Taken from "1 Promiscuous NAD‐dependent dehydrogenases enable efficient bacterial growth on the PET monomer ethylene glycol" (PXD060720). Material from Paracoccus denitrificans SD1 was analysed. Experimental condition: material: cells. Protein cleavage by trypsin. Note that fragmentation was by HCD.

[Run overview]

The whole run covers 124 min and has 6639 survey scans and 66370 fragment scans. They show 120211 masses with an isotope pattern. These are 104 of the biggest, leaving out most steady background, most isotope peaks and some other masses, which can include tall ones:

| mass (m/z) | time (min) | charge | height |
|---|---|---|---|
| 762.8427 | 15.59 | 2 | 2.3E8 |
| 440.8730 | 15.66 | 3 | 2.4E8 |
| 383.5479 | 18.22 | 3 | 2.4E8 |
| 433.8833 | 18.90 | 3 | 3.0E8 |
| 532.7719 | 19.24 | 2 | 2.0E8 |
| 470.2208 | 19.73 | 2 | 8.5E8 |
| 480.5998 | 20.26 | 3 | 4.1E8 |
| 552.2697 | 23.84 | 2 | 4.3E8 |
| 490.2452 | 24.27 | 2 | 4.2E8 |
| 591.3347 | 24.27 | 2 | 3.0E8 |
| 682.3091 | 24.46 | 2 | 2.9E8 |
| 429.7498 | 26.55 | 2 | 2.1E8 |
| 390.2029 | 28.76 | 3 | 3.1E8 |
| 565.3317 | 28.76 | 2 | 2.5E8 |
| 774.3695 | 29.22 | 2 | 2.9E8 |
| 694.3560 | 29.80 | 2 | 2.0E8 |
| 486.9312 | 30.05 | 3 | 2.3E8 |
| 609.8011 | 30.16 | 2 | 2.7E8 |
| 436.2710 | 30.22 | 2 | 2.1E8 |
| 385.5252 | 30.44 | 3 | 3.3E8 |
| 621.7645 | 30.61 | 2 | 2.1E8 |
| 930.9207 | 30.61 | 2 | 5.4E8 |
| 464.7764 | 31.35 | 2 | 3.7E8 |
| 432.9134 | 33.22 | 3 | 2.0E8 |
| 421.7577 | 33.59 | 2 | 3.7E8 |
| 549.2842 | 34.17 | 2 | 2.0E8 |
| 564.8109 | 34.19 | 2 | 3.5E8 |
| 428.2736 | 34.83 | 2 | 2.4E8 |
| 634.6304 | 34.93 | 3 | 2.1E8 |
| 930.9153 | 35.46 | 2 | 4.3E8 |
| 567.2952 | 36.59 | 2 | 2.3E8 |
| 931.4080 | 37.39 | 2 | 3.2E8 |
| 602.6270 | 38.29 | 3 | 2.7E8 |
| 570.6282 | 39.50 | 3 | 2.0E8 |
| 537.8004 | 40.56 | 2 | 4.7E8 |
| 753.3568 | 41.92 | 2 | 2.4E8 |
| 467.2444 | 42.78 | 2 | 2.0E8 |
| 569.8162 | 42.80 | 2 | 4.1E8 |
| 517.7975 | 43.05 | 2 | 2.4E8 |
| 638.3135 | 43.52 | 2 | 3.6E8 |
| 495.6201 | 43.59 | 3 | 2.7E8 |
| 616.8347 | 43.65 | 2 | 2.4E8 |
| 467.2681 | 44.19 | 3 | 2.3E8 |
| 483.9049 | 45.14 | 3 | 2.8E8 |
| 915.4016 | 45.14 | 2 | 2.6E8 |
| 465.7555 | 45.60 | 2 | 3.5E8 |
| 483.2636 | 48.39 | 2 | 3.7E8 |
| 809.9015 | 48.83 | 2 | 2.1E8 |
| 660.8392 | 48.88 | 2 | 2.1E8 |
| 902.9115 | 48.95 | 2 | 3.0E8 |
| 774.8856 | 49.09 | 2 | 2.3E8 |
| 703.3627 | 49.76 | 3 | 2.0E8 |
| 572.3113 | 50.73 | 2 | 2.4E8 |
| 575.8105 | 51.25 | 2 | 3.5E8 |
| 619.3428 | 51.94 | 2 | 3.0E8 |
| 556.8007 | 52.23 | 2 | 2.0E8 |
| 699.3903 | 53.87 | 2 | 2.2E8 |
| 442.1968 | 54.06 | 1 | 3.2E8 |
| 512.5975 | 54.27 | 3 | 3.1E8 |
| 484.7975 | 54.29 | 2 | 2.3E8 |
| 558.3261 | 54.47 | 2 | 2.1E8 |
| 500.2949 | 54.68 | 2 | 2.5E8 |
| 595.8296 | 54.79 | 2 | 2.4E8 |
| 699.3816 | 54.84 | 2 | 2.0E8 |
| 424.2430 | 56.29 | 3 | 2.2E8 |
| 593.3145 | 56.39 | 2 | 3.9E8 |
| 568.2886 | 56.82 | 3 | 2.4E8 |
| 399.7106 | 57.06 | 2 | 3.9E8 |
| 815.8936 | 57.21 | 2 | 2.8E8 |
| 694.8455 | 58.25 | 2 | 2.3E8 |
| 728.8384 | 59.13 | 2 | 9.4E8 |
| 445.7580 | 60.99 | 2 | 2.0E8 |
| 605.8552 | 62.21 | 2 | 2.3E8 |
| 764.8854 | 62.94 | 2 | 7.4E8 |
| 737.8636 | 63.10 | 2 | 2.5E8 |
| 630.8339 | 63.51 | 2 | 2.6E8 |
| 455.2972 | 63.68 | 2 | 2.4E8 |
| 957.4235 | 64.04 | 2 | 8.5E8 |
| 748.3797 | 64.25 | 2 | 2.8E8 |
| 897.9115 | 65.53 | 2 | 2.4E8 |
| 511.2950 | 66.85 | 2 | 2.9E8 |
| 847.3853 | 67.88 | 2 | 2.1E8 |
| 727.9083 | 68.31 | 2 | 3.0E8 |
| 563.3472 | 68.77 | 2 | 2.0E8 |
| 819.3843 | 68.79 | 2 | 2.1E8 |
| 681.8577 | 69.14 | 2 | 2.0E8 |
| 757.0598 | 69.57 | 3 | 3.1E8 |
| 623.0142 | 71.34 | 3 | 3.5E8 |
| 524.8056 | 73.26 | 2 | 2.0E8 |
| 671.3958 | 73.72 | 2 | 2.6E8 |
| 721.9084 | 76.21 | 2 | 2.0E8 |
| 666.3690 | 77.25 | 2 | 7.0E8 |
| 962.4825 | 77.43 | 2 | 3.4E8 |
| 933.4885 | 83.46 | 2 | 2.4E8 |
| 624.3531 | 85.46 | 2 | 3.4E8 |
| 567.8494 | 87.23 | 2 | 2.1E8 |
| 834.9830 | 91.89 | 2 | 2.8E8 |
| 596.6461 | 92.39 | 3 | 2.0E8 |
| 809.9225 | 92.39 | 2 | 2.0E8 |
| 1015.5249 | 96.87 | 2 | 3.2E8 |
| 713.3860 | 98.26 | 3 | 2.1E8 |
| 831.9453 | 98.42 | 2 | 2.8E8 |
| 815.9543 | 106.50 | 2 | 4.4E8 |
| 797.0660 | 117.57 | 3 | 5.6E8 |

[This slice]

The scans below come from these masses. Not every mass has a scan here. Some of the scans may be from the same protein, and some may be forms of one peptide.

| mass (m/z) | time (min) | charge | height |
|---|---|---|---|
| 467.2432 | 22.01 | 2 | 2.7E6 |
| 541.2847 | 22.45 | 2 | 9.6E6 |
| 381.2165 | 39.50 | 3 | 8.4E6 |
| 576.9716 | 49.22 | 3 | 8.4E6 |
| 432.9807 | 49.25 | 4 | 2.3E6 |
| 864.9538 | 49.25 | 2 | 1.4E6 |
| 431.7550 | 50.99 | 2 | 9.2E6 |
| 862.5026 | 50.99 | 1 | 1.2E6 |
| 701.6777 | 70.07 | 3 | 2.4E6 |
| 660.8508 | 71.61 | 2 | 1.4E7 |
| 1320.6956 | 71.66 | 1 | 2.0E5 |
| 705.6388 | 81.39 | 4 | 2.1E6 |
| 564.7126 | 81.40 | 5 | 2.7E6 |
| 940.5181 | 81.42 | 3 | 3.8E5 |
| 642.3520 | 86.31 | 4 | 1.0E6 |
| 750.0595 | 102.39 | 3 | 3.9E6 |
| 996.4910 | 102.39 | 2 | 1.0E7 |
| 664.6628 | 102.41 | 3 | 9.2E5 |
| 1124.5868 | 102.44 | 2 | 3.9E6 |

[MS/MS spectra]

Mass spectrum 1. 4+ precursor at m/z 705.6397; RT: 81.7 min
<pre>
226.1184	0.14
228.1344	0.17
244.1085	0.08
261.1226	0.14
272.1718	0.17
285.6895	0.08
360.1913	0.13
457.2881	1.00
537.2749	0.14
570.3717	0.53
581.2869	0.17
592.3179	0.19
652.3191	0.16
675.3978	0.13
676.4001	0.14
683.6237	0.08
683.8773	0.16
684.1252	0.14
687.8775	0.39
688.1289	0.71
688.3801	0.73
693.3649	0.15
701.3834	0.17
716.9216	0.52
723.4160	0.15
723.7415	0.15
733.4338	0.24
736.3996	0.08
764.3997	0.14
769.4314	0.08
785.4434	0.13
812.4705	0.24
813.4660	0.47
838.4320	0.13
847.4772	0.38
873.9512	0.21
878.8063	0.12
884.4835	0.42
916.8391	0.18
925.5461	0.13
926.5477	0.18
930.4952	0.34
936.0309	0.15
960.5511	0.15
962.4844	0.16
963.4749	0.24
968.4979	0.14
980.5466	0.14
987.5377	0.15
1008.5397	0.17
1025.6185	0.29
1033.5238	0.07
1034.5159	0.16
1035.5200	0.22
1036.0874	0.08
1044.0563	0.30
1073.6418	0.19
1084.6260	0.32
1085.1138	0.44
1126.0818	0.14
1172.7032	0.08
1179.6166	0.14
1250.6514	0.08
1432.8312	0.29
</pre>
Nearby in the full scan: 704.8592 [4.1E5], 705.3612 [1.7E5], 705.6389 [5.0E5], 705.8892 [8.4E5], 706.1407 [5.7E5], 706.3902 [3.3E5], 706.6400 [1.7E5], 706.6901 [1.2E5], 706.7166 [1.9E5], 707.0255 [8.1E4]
Putative peptide: APGAFAHPTVTTVHPYVLLNYLGKPR - confident
Source protein: Oligoendopeptidase, pepF/M3 family (Pden_1832, A1B335)
Ion assignments: 226.1184 [b3], 228.1344 [internal LN], 261.1226 [internal PY], 272.1718 [y2], 285.6895 [y5^2], 360.1913 [internal PYV], 457.2881 [y4], 570.3717 [y5], 581.2869 [internal PGAFAH], 652.3191 [b7], 687.8775 [y25^4], 688.1289 [y25^4 13C], 688.3801 [y25^4 13C2], 701.3834 [p-17^4], 716.9216 [y12^2], 723.4160 [y19^3], 733.4338 [y6], 785.4434 [y13^2], 847.4772 [y7], 873.9512 [b17^2], 884.4835 [y24^3], 916.8391 [y25^3], 930.4952 [b18^2], 936.0309 [y16^2], 1036.0874 [y18^2], 1044.0563 [b20^2], 1073.6418 [y9], 1172.7032 [y10], 1250.6514 [b13], 1432.8312 [y12]

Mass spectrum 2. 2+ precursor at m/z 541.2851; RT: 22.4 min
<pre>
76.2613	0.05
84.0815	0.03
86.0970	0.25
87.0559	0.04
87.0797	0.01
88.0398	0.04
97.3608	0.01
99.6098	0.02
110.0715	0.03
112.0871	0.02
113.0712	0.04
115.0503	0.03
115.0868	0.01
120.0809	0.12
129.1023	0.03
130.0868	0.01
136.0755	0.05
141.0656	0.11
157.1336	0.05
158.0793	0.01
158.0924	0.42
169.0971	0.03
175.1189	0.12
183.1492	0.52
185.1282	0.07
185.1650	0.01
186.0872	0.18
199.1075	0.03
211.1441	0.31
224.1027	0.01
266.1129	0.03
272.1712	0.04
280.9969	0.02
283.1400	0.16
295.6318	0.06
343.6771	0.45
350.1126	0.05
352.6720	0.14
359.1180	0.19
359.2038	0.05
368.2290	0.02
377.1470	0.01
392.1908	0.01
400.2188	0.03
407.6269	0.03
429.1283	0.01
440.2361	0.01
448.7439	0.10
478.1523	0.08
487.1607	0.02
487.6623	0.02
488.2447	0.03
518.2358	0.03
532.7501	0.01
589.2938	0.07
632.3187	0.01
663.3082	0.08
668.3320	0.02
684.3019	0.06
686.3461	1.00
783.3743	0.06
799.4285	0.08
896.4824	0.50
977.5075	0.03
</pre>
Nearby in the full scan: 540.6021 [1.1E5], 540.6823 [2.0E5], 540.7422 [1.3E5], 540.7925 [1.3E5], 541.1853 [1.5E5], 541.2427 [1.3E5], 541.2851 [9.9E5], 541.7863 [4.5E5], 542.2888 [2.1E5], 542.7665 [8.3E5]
Putative peptide: NAPLPTESPR - confident
Source protein: Oligoendopeptidase, pepF/M3 family (Pden_1832, A1B335)
Ion assignments: 86.0970 [Imm-L/I], 87.0559 [a1], 112.0871 [Imm-R-17], 158.0924 [a2], 169.0971 [internal AP], 175.1189 [y1], 183.1492 [internal PL-28], 186.0872 [b2], 199.1075 [internal PT], 211.1441 [internal PL], 266.1129 [b3-17], 272.1712 [y2], 283.1400 [b3], 343.6771 [y6^2], 359.2038 [y3], 400.2188 [y7^2], 440.2361 [y8-17^2], 448.7439 [y8^2], 488.2447 [y4], 589.2938 [y5], 668.3320 [y6-18], 686.3461 [y6], 799.4285 [y7], 896.4824 [y8]

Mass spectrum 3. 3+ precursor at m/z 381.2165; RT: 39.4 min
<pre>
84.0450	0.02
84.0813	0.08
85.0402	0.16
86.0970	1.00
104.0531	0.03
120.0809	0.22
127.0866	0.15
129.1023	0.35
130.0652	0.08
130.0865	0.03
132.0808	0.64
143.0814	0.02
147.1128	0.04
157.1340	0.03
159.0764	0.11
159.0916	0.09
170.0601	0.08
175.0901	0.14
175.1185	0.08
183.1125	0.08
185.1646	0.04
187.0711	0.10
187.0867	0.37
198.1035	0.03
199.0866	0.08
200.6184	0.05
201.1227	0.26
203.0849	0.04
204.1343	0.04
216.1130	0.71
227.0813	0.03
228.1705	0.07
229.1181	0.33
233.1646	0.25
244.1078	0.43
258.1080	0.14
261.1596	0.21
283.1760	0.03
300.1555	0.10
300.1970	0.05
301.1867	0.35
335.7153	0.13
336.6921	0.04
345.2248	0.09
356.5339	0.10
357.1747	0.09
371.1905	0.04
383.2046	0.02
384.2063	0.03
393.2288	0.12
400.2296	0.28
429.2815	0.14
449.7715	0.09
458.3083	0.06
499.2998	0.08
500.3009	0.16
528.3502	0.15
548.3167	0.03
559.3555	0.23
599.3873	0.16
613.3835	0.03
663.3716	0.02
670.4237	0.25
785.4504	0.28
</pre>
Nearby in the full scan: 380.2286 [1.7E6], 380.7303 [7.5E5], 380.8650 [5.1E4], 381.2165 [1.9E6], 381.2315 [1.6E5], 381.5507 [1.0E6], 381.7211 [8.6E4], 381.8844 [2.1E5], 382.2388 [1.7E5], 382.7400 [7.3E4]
Putative peptide: GWIDAAVKPGK - confident
Source protein: Oligoendopeptidase, pepF/M3 family (Pden_1832, A1B335)
Ion assignments: 84.0813 [Imm-K-17], 86.0970 [Imm-L/I], 129.1023 [y1-18], 130.0865 [y1-17], 143.0814 [internal AA], 147.1128 [y1], 159.0764 [internal DA-28], 159.0916 [Imm-W], 187.0711 [internal DA], 201.1227 [internal ID-28], 204.1343 [y2], 216.1130 [a2], 228.1705 [internal VK], 229.1181 [internal ID], 244.1078 [b2], 258.1080 [internal DAA], 283.1760 [y3-18], 300.1555 [internal IDA], 300.1970 [y6^2], 301.1867 [y3], 335.7153 [y7^2], 357.1747 [internal DAAV], 371.1905 [internal IDAA], 393.2288 [y8^2], 429.2815 [y4], 449.7715 [y9^2], 528.3502 [y5], 599.3873 [y6], 670.4237 [y7], 785.4504 [y8]

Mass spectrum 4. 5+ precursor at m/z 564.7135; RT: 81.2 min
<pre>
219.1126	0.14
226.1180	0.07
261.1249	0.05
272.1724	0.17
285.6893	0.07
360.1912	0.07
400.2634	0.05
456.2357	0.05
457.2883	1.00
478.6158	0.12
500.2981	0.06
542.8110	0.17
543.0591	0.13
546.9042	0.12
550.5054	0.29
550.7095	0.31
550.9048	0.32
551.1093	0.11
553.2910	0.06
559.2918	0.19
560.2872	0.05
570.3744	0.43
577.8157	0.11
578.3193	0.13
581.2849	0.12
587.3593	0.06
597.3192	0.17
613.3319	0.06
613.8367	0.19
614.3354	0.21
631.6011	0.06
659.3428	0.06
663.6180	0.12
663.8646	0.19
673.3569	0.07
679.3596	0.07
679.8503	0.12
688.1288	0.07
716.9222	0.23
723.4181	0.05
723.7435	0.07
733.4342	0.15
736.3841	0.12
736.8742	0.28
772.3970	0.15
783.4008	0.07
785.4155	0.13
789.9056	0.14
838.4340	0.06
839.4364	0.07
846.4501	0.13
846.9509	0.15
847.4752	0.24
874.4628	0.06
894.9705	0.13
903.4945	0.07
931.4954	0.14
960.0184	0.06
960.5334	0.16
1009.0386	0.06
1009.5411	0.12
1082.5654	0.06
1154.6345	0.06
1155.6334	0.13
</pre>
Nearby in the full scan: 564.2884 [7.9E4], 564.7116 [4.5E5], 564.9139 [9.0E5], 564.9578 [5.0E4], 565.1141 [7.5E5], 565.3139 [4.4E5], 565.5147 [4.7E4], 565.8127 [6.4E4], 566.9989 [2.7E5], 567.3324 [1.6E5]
The same neutral mass as scan 1, in a different charge state and at about the same time. Recurring here: scan 1's y2, y4, y5, y5^2, y6, y7, y12^2 and y19^3.
Putative peptide: APGAFAHPTVTTVHPYVLLNYLGKPR - probable
Source protein: Oligoendopeptidase, pepF/M3 family (Pden_1832, A1B335)
Ion assignments: 226.1180 [b3], 272.1724 [y2], 285.6893 [y5^2], 360.1912 [internal PYV], 400.2634 [y3], 457.2883 [y4], 550.5054 [y25^5], 550.7095 [y25^5 13C], 570.3744 [y5], 581.2849 [internal PGAFAH], 716.9222 [y12^2], 723.4181 [y19^3], 733.4342 [y6], 847.4752 [y7], 931.4954 [b10-18]

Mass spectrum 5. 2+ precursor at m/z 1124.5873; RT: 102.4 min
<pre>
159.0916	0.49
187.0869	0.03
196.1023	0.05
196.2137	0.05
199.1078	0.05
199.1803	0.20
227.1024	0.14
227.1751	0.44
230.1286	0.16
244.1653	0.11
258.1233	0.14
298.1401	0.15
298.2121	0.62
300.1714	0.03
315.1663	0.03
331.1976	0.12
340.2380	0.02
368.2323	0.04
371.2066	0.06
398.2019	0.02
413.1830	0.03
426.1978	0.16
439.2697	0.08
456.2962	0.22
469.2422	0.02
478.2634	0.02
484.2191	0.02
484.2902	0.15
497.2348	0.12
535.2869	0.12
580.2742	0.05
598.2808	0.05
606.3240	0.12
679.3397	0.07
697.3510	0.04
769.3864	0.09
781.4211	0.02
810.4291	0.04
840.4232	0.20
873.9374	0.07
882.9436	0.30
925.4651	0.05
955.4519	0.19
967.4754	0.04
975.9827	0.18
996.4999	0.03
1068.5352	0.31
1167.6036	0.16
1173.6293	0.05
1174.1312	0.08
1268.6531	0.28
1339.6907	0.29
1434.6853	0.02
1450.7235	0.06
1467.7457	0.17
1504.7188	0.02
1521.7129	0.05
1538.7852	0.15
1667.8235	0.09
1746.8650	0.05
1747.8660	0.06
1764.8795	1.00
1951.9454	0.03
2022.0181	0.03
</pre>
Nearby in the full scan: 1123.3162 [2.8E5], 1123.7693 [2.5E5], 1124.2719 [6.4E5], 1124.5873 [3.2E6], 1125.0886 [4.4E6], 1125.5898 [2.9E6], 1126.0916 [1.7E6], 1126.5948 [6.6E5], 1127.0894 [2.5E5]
Putative peptide: LIAWPEAQATVLDAYAGFSPK - confident
Source protein: Oligoendopeptidase, pepF/M3 family (Pden_1832, A1B335)
Ion assignments: 159.0916 [Imm-W], 199.1078 [internal PE-28], 199.1803 [a2], 227.1024 [internal PE], 227.1751 [b2], 230.1286 [internal AW-28], 244.1653 [y2], 258.1233 [internal AW], 298.1401 [internal PEA], 298.2121 [b3], 331.1976 [y3], 371.2066 [internal IAW], 413.1830 [internal WPE], 426.1978 [internal PEAQ], 456.2962 [a4], 478.2634 [y4], 484.2191 [internal AWPE], 484.2902 [b4], 497.2348 [internal PEAQA], 535.2869 [y5], 598.2808 [internal PEAQAT], 606.3240 [y6], 769.3864 [y7], 781.4211 [b7], 840.4232 [y8], 873.9374 [y17-18^2], 882.9436 [y17^2], 955.4519 [y9], 967.4754 [y18-17^2], 975.9827 [y18^2], 1068.5352 [y10], 1167.6036 [y11], 1268.6531 [y12], 1339.6907 [y13], 1450.7235 [y14-17], 1467.7457 [y14], 1538.7852 [y15], 1667.8235 [y16], 1746.8650 [y17-18], 1747.8660 [y17-17], 1764.8795 [y17]

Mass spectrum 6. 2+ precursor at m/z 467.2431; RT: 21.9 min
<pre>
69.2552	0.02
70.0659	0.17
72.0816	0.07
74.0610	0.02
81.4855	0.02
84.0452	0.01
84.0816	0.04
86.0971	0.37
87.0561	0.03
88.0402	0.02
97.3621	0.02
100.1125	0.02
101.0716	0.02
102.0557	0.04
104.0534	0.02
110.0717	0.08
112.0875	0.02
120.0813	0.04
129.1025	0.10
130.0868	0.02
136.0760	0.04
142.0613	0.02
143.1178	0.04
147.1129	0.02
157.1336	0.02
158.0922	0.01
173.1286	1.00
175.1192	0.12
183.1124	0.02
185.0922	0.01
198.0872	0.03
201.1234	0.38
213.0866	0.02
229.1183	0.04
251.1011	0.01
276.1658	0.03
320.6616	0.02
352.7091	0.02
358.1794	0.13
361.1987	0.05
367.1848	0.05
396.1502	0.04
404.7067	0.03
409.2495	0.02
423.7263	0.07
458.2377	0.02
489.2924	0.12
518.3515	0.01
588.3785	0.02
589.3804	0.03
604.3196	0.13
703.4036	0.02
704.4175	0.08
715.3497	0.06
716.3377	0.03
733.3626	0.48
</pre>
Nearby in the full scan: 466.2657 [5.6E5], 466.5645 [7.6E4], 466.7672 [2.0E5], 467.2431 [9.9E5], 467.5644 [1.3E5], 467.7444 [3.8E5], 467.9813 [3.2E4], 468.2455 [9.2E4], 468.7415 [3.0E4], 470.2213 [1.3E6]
Putative peptide: SIEDKWR - confident
Source protein: Oligoendopeptidase, pepF/M3 family (Pden_1832, A1B335)
Ion assignments: 84.0452 [Imm-E-18], 84.0816 [Imm-K-17], 86.0971 [Imm-L/I], 88.0402 [Imm-D], 102.0557 [Imm-E], 112.0875 [Imm-R-17], 158.0922 [y1-17], 173.1286 [a2], 175.1192 [y1], 183.1124 [b2-18], 201.1234 [b2], 358.1794 [y5-18^2], 361.1987 [y2], 367.1848 [y5^2], 423.7263 [y6^2], 458.2377 [p-18^2], 489.2924 [y3], 604.3196 [y4], 715.3497 [y5-18], 716.3377 [y5-17], 733.3626 [y5]

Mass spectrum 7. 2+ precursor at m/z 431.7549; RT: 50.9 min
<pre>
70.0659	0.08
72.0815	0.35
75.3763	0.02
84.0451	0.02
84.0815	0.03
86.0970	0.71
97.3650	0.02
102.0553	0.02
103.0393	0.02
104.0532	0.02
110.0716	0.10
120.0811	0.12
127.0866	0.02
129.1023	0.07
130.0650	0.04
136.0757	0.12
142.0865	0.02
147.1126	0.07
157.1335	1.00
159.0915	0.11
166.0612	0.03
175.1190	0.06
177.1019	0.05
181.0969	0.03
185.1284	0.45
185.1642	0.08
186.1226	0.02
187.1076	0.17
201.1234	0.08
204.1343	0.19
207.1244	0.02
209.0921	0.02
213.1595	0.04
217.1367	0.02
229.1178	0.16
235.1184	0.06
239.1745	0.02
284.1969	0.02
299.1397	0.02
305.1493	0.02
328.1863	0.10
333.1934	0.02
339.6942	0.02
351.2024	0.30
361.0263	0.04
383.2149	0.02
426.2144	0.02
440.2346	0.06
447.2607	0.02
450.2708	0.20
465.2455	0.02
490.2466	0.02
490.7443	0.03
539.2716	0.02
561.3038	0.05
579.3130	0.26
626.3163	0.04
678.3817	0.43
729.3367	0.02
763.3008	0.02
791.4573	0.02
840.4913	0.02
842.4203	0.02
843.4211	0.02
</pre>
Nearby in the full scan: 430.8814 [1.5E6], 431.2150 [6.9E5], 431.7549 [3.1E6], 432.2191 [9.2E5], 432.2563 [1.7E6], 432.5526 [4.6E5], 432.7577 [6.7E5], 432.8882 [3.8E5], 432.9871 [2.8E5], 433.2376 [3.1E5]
Putative peptide: ALVEVFGK - confident
Source protein: Oligoendopeptidase, pepF/M3 family (Pden_1832, A1B335)
Ion assignments: 72.0815 [Imm-V], 84.0451 [Imm-E-18], 84.0815 [Imm-K-17], 86.0970 [Imm-L/I], 102.0553 [Imm-E], 120.0811 [Imm-F], 129.1023 [y1-18], 147.1126 [y1], 157.1335 [a2], 185.1284 [b2], 185.1642 [internal LV-28], 186.1226 [y2-18], 187.1076 [y2-17], 201.1234 [internal VE-28], 204.1343 [y2], 213.1595 [internal LV], 229.1178 [internal VE], 284.1969 [b3], 328.1863 [internal VEV], 333.1934 [y3-18], 339.6942 [y6^2], 351.2024 [y3], 450.2708 [y4], 561.3038 [y5-18], 579.3130 [y5], 678.3817 [y6]

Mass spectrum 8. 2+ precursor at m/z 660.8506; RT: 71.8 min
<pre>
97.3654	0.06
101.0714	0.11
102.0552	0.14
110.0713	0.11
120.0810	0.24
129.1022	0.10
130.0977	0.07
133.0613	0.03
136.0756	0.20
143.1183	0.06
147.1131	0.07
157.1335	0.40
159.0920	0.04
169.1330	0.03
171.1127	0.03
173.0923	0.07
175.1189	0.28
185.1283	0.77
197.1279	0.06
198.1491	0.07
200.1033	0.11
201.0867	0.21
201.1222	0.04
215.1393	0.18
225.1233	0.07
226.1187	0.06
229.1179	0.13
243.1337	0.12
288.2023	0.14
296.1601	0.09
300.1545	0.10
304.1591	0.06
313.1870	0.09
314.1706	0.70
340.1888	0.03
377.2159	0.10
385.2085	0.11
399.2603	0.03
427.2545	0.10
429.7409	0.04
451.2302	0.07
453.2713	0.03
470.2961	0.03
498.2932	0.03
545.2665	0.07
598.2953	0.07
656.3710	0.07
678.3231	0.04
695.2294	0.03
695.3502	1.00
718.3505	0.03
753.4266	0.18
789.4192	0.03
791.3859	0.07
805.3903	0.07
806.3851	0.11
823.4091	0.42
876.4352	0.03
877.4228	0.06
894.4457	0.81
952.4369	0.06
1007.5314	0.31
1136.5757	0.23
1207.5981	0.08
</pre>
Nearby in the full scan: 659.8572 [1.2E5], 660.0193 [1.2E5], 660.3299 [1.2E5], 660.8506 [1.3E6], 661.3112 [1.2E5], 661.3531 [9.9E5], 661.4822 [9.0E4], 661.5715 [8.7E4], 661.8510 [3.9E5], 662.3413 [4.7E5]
Putative peptide: LAELAQPFFER - confident
Source protein: Oligoendopeptidase, pepF/M3 family (Pden_1832, A1B335)
Ion assignments: 101.0714 [Imm-Q], 102.0552 [Imm-E], 120.0810 [Imm-F], 157.1335 [a2], 173.0923 [internal AE-28], 175.1189 [y1], 185.1283 [b2], 200.1033 [internal AQ], 201.0867 [internal AE], 215.1393 [internal EL-28], 225.1233 [internal EL-18], 226.1187 [internal QP], 243.1337 [internal EL], 296.1601 [b3-18], 304.1591 [y2], 313.1870 [internal LAQ], 314.1706 [b3], 385.2085 [internal AELA], 399.2603 [a4], 427.2545 [b4], 451.2302 [y3], 470.2961 [a5], 498.2932 [b5], 598.2953 [y4], 678.3231 [y5-17], 695.3502 [y5], 806.3851 [y6-17], 823.4091 [y6], 876.4352 [y7-18], 877.4228 [y7-17], 894.4457 [y7], 1007.5314 [y8], 1136.5757 [y9]

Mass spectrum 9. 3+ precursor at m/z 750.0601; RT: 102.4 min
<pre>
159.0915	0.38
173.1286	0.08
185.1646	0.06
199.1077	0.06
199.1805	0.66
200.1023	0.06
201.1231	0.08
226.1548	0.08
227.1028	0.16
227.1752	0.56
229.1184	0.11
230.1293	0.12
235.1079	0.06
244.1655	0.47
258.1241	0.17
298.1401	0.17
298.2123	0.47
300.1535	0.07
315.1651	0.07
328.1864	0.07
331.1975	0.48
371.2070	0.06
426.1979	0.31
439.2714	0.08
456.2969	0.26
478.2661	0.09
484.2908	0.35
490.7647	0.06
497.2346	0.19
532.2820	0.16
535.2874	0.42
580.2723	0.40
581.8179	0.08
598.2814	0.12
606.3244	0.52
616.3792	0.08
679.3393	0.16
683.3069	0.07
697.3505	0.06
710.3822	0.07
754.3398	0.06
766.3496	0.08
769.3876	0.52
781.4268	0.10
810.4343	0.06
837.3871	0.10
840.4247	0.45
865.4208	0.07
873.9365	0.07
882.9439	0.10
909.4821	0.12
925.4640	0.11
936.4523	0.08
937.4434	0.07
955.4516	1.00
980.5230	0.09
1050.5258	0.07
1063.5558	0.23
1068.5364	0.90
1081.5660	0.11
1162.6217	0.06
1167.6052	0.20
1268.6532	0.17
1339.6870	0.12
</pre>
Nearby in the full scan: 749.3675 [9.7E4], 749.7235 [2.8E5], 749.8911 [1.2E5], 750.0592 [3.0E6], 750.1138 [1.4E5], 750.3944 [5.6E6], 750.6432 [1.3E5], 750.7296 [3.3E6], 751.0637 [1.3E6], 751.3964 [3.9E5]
The same neutral mass as scan 5, at another charge and at about the same time. Shared peaks include scan 5's y7, y8, y9, y10, y11, y12, y13 and y17^2.
Putative peptide: LIAWPEAQATVLDAYAGFSPK - confident
Source protein: Oligoendopeptidase, pepF/M3 family (Pden_1832, A1B335)
Ion assignments: 159.0915 [Imm-W], 173.1286 [internal TV-28], 199.1077 [internal PE-28], 199.1805 [a2], 200.1023 [internal AQ], 201.1231 [internal TV], 226.1548 [y2-18], 227.1028 [internal PE], 227.1752 [b2], 229.1184 [internal LD], 230.1293 [internal AW-28], 235.1079 [internal AY], 244.1655 [y2], 258.1241 [internal AW], 298.1401 [internal PEA], 298.2123 [b3], 300.1535 [internal LDA], 328.1864 [internal VLD], 331.1975 [y3], 371.2070 [internal IAW], 426.1979 [internal PEAQ], 456.2969 [a4], 478.2661 [y4], 484.2908 [b4], 497.2346 [internal PEAQA], 535.2874 [y5], 598.2814 [internal PEAQAT], 606.3244 [y6], 710.3822 [b6], 769.3876 [y7], 781.4268 [b7], 840.4247 [y8], 873.9365 [y17-18^2], 882.9439 [y17^2], 909.4821 [b8], 937.4434 [y9-18], 955.4516 [y9], 980.5230 [b9], 1050.5258 [y10-18], 1063.5558 [b10-18], 1068.5364 [y10], 1081.5660 [b10], 1162.6217 [b11-18], 1167.6052 [y11], 1268.6532 [y12], 1339.6870 [y13]

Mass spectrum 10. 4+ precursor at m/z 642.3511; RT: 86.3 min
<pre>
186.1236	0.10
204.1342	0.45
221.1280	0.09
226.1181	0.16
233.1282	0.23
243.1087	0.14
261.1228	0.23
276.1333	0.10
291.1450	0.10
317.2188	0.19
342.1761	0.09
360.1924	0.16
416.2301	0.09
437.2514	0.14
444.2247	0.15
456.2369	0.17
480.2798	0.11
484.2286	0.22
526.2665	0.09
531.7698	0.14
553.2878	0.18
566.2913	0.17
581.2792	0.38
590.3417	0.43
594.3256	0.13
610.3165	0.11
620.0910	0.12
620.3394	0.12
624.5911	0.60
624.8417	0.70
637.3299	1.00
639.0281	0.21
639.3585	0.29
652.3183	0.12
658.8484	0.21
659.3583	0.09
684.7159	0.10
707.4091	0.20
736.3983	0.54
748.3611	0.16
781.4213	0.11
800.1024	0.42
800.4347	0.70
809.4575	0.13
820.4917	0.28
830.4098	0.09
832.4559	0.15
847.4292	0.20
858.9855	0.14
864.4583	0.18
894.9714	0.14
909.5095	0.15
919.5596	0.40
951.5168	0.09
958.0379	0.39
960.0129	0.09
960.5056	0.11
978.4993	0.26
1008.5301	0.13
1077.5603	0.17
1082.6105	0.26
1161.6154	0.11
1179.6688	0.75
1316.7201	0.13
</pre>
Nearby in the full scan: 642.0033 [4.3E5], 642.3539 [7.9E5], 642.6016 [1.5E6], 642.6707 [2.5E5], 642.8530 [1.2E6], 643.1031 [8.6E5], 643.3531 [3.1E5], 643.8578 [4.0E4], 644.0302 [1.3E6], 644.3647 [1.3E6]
Relative to scan 1, this peptide measures about 253.15 Da lighter. The peaks in common include that scan's b3 and b7. Shifted by that mass: that scan's y4 to 204.1342 (y2 here), y5 to 317.2188 (y3 here), y6 to 480.2798 (y4 here), y7 to 594.3256 (y5 here), y9 to 820.4917 (y7 here).
Putative peptide: APGAFAHPTVTTVHPYVLLNYLGK - confident
Source protein: Oligoendopeptidase, pepF/M3 family (Pden_1832, A1B335)
Ion assignments: 186.1236 [y2-18], 204.1342 [y2], 226.1181 [b3], 233.1282 [internal PY-28], 261.1228 [internal PY], 276.1333 [internal GAF], 317.2188 [y3], 360.1924 [internal PYV], 416.2301 [a5], 444.2247 [b5], 480.2798 [y4], 581.2792 [internal PGAFAH], 590.3417 [y10^2], 594.3256 [y5], 624.5911 [y23^4], 624.8417 [y23^4 13C], 639.0281 [y17^3], 639.3585 [y17^3 13C], 652.3183 [b7], 684.7159 [y18^3], 707.4091 [y6], 800.1024 [y22^3], 800.4347 [y22^3 13C], 809.4575 [y14^2], 820.4917 [y7], 832.4559 [y23^3], 858.9855 [y15^2], 909.5095 [y16^2], 919.5596 [y8], 958.0379 [y17^2], 1082.6105 [y9], 1179.6688 [y10], 1316.7201 [y11]

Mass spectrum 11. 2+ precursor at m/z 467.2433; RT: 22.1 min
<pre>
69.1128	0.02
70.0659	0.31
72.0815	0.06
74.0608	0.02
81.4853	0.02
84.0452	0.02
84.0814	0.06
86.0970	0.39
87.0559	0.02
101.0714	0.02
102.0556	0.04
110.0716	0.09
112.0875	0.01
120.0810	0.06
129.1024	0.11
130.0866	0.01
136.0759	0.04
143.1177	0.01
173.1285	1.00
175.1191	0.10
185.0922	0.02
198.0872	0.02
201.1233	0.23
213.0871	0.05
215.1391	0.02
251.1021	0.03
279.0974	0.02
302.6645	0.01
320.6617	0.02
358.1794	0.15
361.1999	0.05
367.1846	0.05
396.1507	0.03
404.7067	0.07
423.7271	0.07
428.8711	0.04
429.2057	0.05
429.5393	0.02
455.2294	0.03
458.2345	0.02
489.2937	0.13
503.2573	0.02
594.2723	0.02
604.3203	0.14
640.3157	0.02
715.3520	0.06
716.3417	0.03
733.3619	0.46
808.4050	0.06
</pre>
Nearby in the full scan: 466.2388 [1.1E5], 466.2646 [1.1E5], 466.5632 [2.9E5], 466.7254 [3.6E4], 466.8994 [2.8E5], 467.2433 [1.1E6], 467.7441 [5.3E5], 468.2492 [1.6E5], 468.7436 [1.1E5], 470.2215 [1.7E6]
Same precursor as scan 6 and at about the same time. Recurring here: scan 6's b2, y1, y2, y3, y4, y5, y5^2 and y6^2.
Putative peptide: SIEDKWR - confident
Source protein: Oligoendopeptidase, pepF/M3 family (Pden_1832, A1B335)
Ion assignments: 84.0452 [Imm-E-18], 84.0814 [Imm-K-17], 86.0970 [Imm-L/I], 102.0556 [Imm-E], 112.0875 [Imm-R-17], 173.1285 [a2], 175.1191 [y1], 201.1233 [b2], 302.6645 [y4^2], 358.1794 [y5-18^2], 361.1999 [y2], 367.1846 [y5^2], 423.7271 [y6^2], 458.2345 [p-18^2], 489.2937 [y3], 604.3203 [y4], 715.3520 [y5-18], 716.3417 [y5-17], 733.3619 [y5]

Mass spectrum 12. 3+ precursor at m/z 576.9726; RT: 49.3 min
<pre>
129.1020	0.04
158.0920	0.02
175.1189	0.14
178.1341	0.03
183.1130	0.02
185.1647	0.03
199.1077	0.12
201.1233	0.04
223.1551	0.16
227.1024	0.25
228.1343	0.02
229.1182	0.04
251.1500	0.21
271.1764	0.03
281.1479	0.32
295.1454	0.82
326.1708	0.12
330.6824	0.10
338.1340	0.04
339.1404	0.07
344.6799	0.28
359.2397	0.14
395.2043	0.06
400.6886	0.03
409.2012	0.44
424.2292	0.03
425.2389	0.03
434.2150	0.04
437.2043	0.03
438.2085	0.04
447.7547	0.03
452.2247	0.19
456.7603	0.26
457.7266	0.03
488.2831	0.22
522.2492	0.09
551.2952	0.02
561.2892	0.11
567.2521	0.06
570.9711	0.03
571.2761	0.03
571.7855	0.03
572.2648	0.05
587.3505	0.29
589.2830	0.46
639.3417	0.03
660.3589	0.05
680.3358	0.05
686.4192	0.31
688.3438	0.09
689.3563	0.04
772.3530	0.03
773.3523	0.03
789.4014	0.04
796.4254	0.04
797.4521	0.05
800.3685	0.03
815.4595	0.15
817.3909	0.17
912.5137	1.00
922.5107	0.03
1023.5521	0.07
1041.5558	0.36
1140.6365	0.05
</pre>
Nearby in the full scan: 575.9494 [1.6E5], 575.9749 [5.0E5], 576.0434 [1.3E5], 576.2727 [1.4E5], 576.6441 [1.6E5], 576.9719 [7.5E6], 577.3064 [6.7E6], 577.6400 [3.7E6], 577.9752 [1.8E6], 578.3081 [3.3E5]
Putative peptide: HLSNHVEPEVVEALR - confident
Source protein: Oligoendopeptidase, pepF/M3 family (Pden_1832, A1B335)
Ion assignments: 158.0920 [y1-17], 175.1189 [y1], 183.1130 [internal LS-18], 199.1077 [internal EP-28], 201.1233 [internal LS], 223.1551 [a2], 227.1024 [internal EP], 229.1182 [internal VE], 251.1500 [b2], 271.1764 [y2-17], 295.1454 [b5^2], 326.1708 [internal VEP], 339.1404 [internal SNH], 344.6799 [b6^2], 359.2397 [y3], 400.6886 [b7-17^2], 409.2012 [b7^2], 424.2292 [a4], 425.2389 [internal PEVV], 434.2150 [b4-18], 438.2085 [internal SNHV], 447.7547 [y8-18^2], 452.2247 [b4], 456.7603 [y8^2], 457.7266 [b8^2], 488.2831 [y4], 522.2492 [b9^2], 561.2892 [a5], 570.9711 [p-18^3], 571.2761 [b5-18], 571.7855 [b10^2], 587.3505 [y5], 589.2830 [b5], 639.3417 [y11^2], 686.4192 [y6], 789.4014 [a7], 796.4254 [y14^2], 797.4521 [y7-18], 800.3685 [b7-17], 815.4595 [y7], 817.3909 [b7], 912.5137 [y8], 1023.5521 [y9-18], 1041.5558 [y9]

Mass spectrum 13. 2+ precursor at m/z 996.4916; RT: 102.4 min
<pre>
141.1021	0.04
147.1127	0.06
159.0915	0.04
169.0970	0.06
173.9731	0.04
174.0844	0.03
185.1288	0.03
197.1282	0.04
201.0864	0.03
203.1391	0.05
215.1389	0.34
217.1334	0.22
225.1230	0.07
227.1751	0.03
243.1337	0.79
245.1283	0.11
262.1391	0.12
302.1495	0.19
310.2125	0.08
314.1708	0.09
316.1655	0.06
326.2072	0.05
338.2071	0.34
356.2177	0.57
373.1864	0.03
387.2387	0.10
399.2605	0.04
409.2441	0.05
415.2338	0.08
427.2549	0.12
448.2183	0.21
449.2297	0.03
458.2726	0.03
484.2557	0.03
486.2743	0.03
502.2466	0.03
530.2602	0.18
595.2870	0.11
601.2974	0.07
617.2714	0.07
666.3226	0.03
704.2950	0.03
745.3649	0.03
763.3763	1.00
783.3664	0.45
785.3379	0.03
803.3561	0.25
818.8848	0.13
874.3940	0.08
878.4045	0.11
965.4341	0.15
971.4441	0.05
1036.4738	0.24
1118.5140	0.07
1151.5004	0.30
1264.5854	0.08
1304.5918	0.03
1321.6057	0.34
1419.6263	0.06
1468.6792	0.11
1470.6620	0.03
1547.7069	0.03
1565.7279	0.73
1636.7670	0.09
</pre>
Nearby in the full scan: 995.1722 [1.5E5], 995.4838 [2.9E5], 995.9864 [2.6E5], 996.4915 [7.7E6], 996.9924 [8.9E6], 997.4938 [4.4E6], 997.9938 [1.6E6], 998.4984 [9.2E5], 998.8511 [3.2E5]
Putative peptide: ELLAPFGLDASDPAFWDK - confident
Source protein: Oligoendopeptidase, pepF/M3 family (Pden_1832, A1B335)
Ion assignments: 141.1021 [internal AP-28], 147.1127 [y1], 159.0915 [Imm-W], 169.0970 [internal AP], 185.1288 [internal LA], 215.1389 [a2], 217.1334 [internal PF-28], 225.1230 [b2-18], 227.1751 [internal LL], 243.1337 [b2], 245.1283 [internal PF], 262.1391 [y2], 302.1495 [internal PFG], 316.1655 [internal APF], 338.2071 [b3-18], 356.2177 [b3], 373.1864 [internal APFG], 399.2605 [a4], 409.2441 [b4-18], 415.2338 [internal PFGL], 427.2549 [b4], 448.2183 [y3], 502.2466 [internal PAFW], 530.2602 [internal PFGLD], 595.2870 [y4], 601.2974 [internal PFGLDA], 617.2714 [internal PAFWD], 666.3226 [y5], 745.3649 [y6-18], 763.3763 [y6], 783.3664 [y14^2], 818.8848 [y15^2], 878.4045 [y7], 965.4341 [y8], 1036.4738 [y9], 1151.5004 [y10], 1264.5854 [y11], 1321.6057 [y12], 1468.6792 [y13], 1547.7069 [y14-18], 1565.7279 [y14], 1636.7670 [y15]

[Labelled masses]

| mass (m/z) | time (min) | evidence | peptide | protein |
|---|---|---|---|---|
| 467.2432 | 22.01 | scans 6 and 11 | SIEDKWR | Oligoendopeptidase, pepF/M3 family (A1B335) |
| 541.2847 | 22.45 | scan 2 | NAPLPTESPR | Oligoendopeptidase, pepF/M3 family (A1B335) |
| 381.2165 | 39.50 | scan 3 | GWIDAAVKPGK | Oligoendopeptidase, pepF/M3 family (A1B335) |
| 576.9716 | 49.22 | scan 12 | HLSNHVEPEVVEALR | Oligoendopeptidase, pepF/M3 family (A1B335) |
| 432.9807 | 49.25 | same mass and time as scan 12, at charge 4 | HLSNHVEPEVVEALR | Oligoendopeptidase, pepF/M3 family (A1B335) |
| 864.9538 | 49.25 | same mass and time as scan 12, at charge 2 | HLSNHVEPEVVEALR | Oligoendopeptidase, pepF/M3 family (A1B335) |
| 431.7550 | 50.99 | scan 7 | ALVEVFGK | Oligoendopeptidase, pepF/M3 family (A1B335) |
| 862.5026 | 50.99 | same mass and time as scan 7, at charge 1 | ALVEVFGK | Oligoendopeptidase, pepF/M3 family (A1B335) |
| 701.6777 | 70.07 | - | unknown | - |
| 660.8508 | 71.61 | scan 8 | LAELAQPFFER | Oligoendopeptidase, pepF/M3 family (A1B335) |
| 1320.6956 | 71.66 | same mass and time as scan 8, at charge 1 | LAELAQPFFER | Oligoendopeptidase, pepF/M3 family (A1B335) |
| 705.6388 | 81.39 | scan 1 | APGAFAHPTVTTVHPYVLLNYLGKPR | Oligoendopeptidase, pepF/M3 family (A1B335) |
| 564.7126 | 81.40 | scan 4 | APGAFAHPTVTTVHPYVLLNYLGKPR | Oligoendopeptidase, pepF/M3 family (A1B335) |
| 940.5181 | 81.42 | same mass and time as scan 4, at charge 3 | APGAFAHPTVTTVHPYVLLNYLGKPR | Oligoendopeptidase, pepF/M3 family (A1B335) |
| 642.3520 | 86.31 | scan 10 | APGAFAHPTVTTVHPYVLLNYLGK | Oligoendopeptidase, pepF/M3 family (A1B335) |
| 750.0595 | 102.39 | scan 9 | LIAWPEAQATVLDAYAGFSPK | Oligoendopeptidase, pepF/M3 family (A1B335) |
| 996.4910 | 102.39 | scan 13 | ELLAPFGLDASDPAFWDK | Oligoendopeptidase, pepF/M3 family (A1B335) |
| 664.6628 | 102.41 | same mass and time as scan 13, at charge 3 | ELLAPFGLDASDPAFWDK | Oligoendopeptidase, pepF/M3 family (A1B335) |
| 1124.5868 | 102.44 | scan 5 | LIAWPEAQATVLDAYAGFSPK | Oligoendopeptidase, pepF/M3 family (A1B335) |

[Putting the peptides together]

- Scans 1, 2, 3, 4, 5, 6, 7, 8, 9, 10, 11, 12 and 13: 10 peptides of Oligoendopeptidase, pepF/M3 family (Pden_1832, A1B335). These scans cover residues 240-247, 264-270, 280-294, 327-405 and 586-603 of its 620 residues.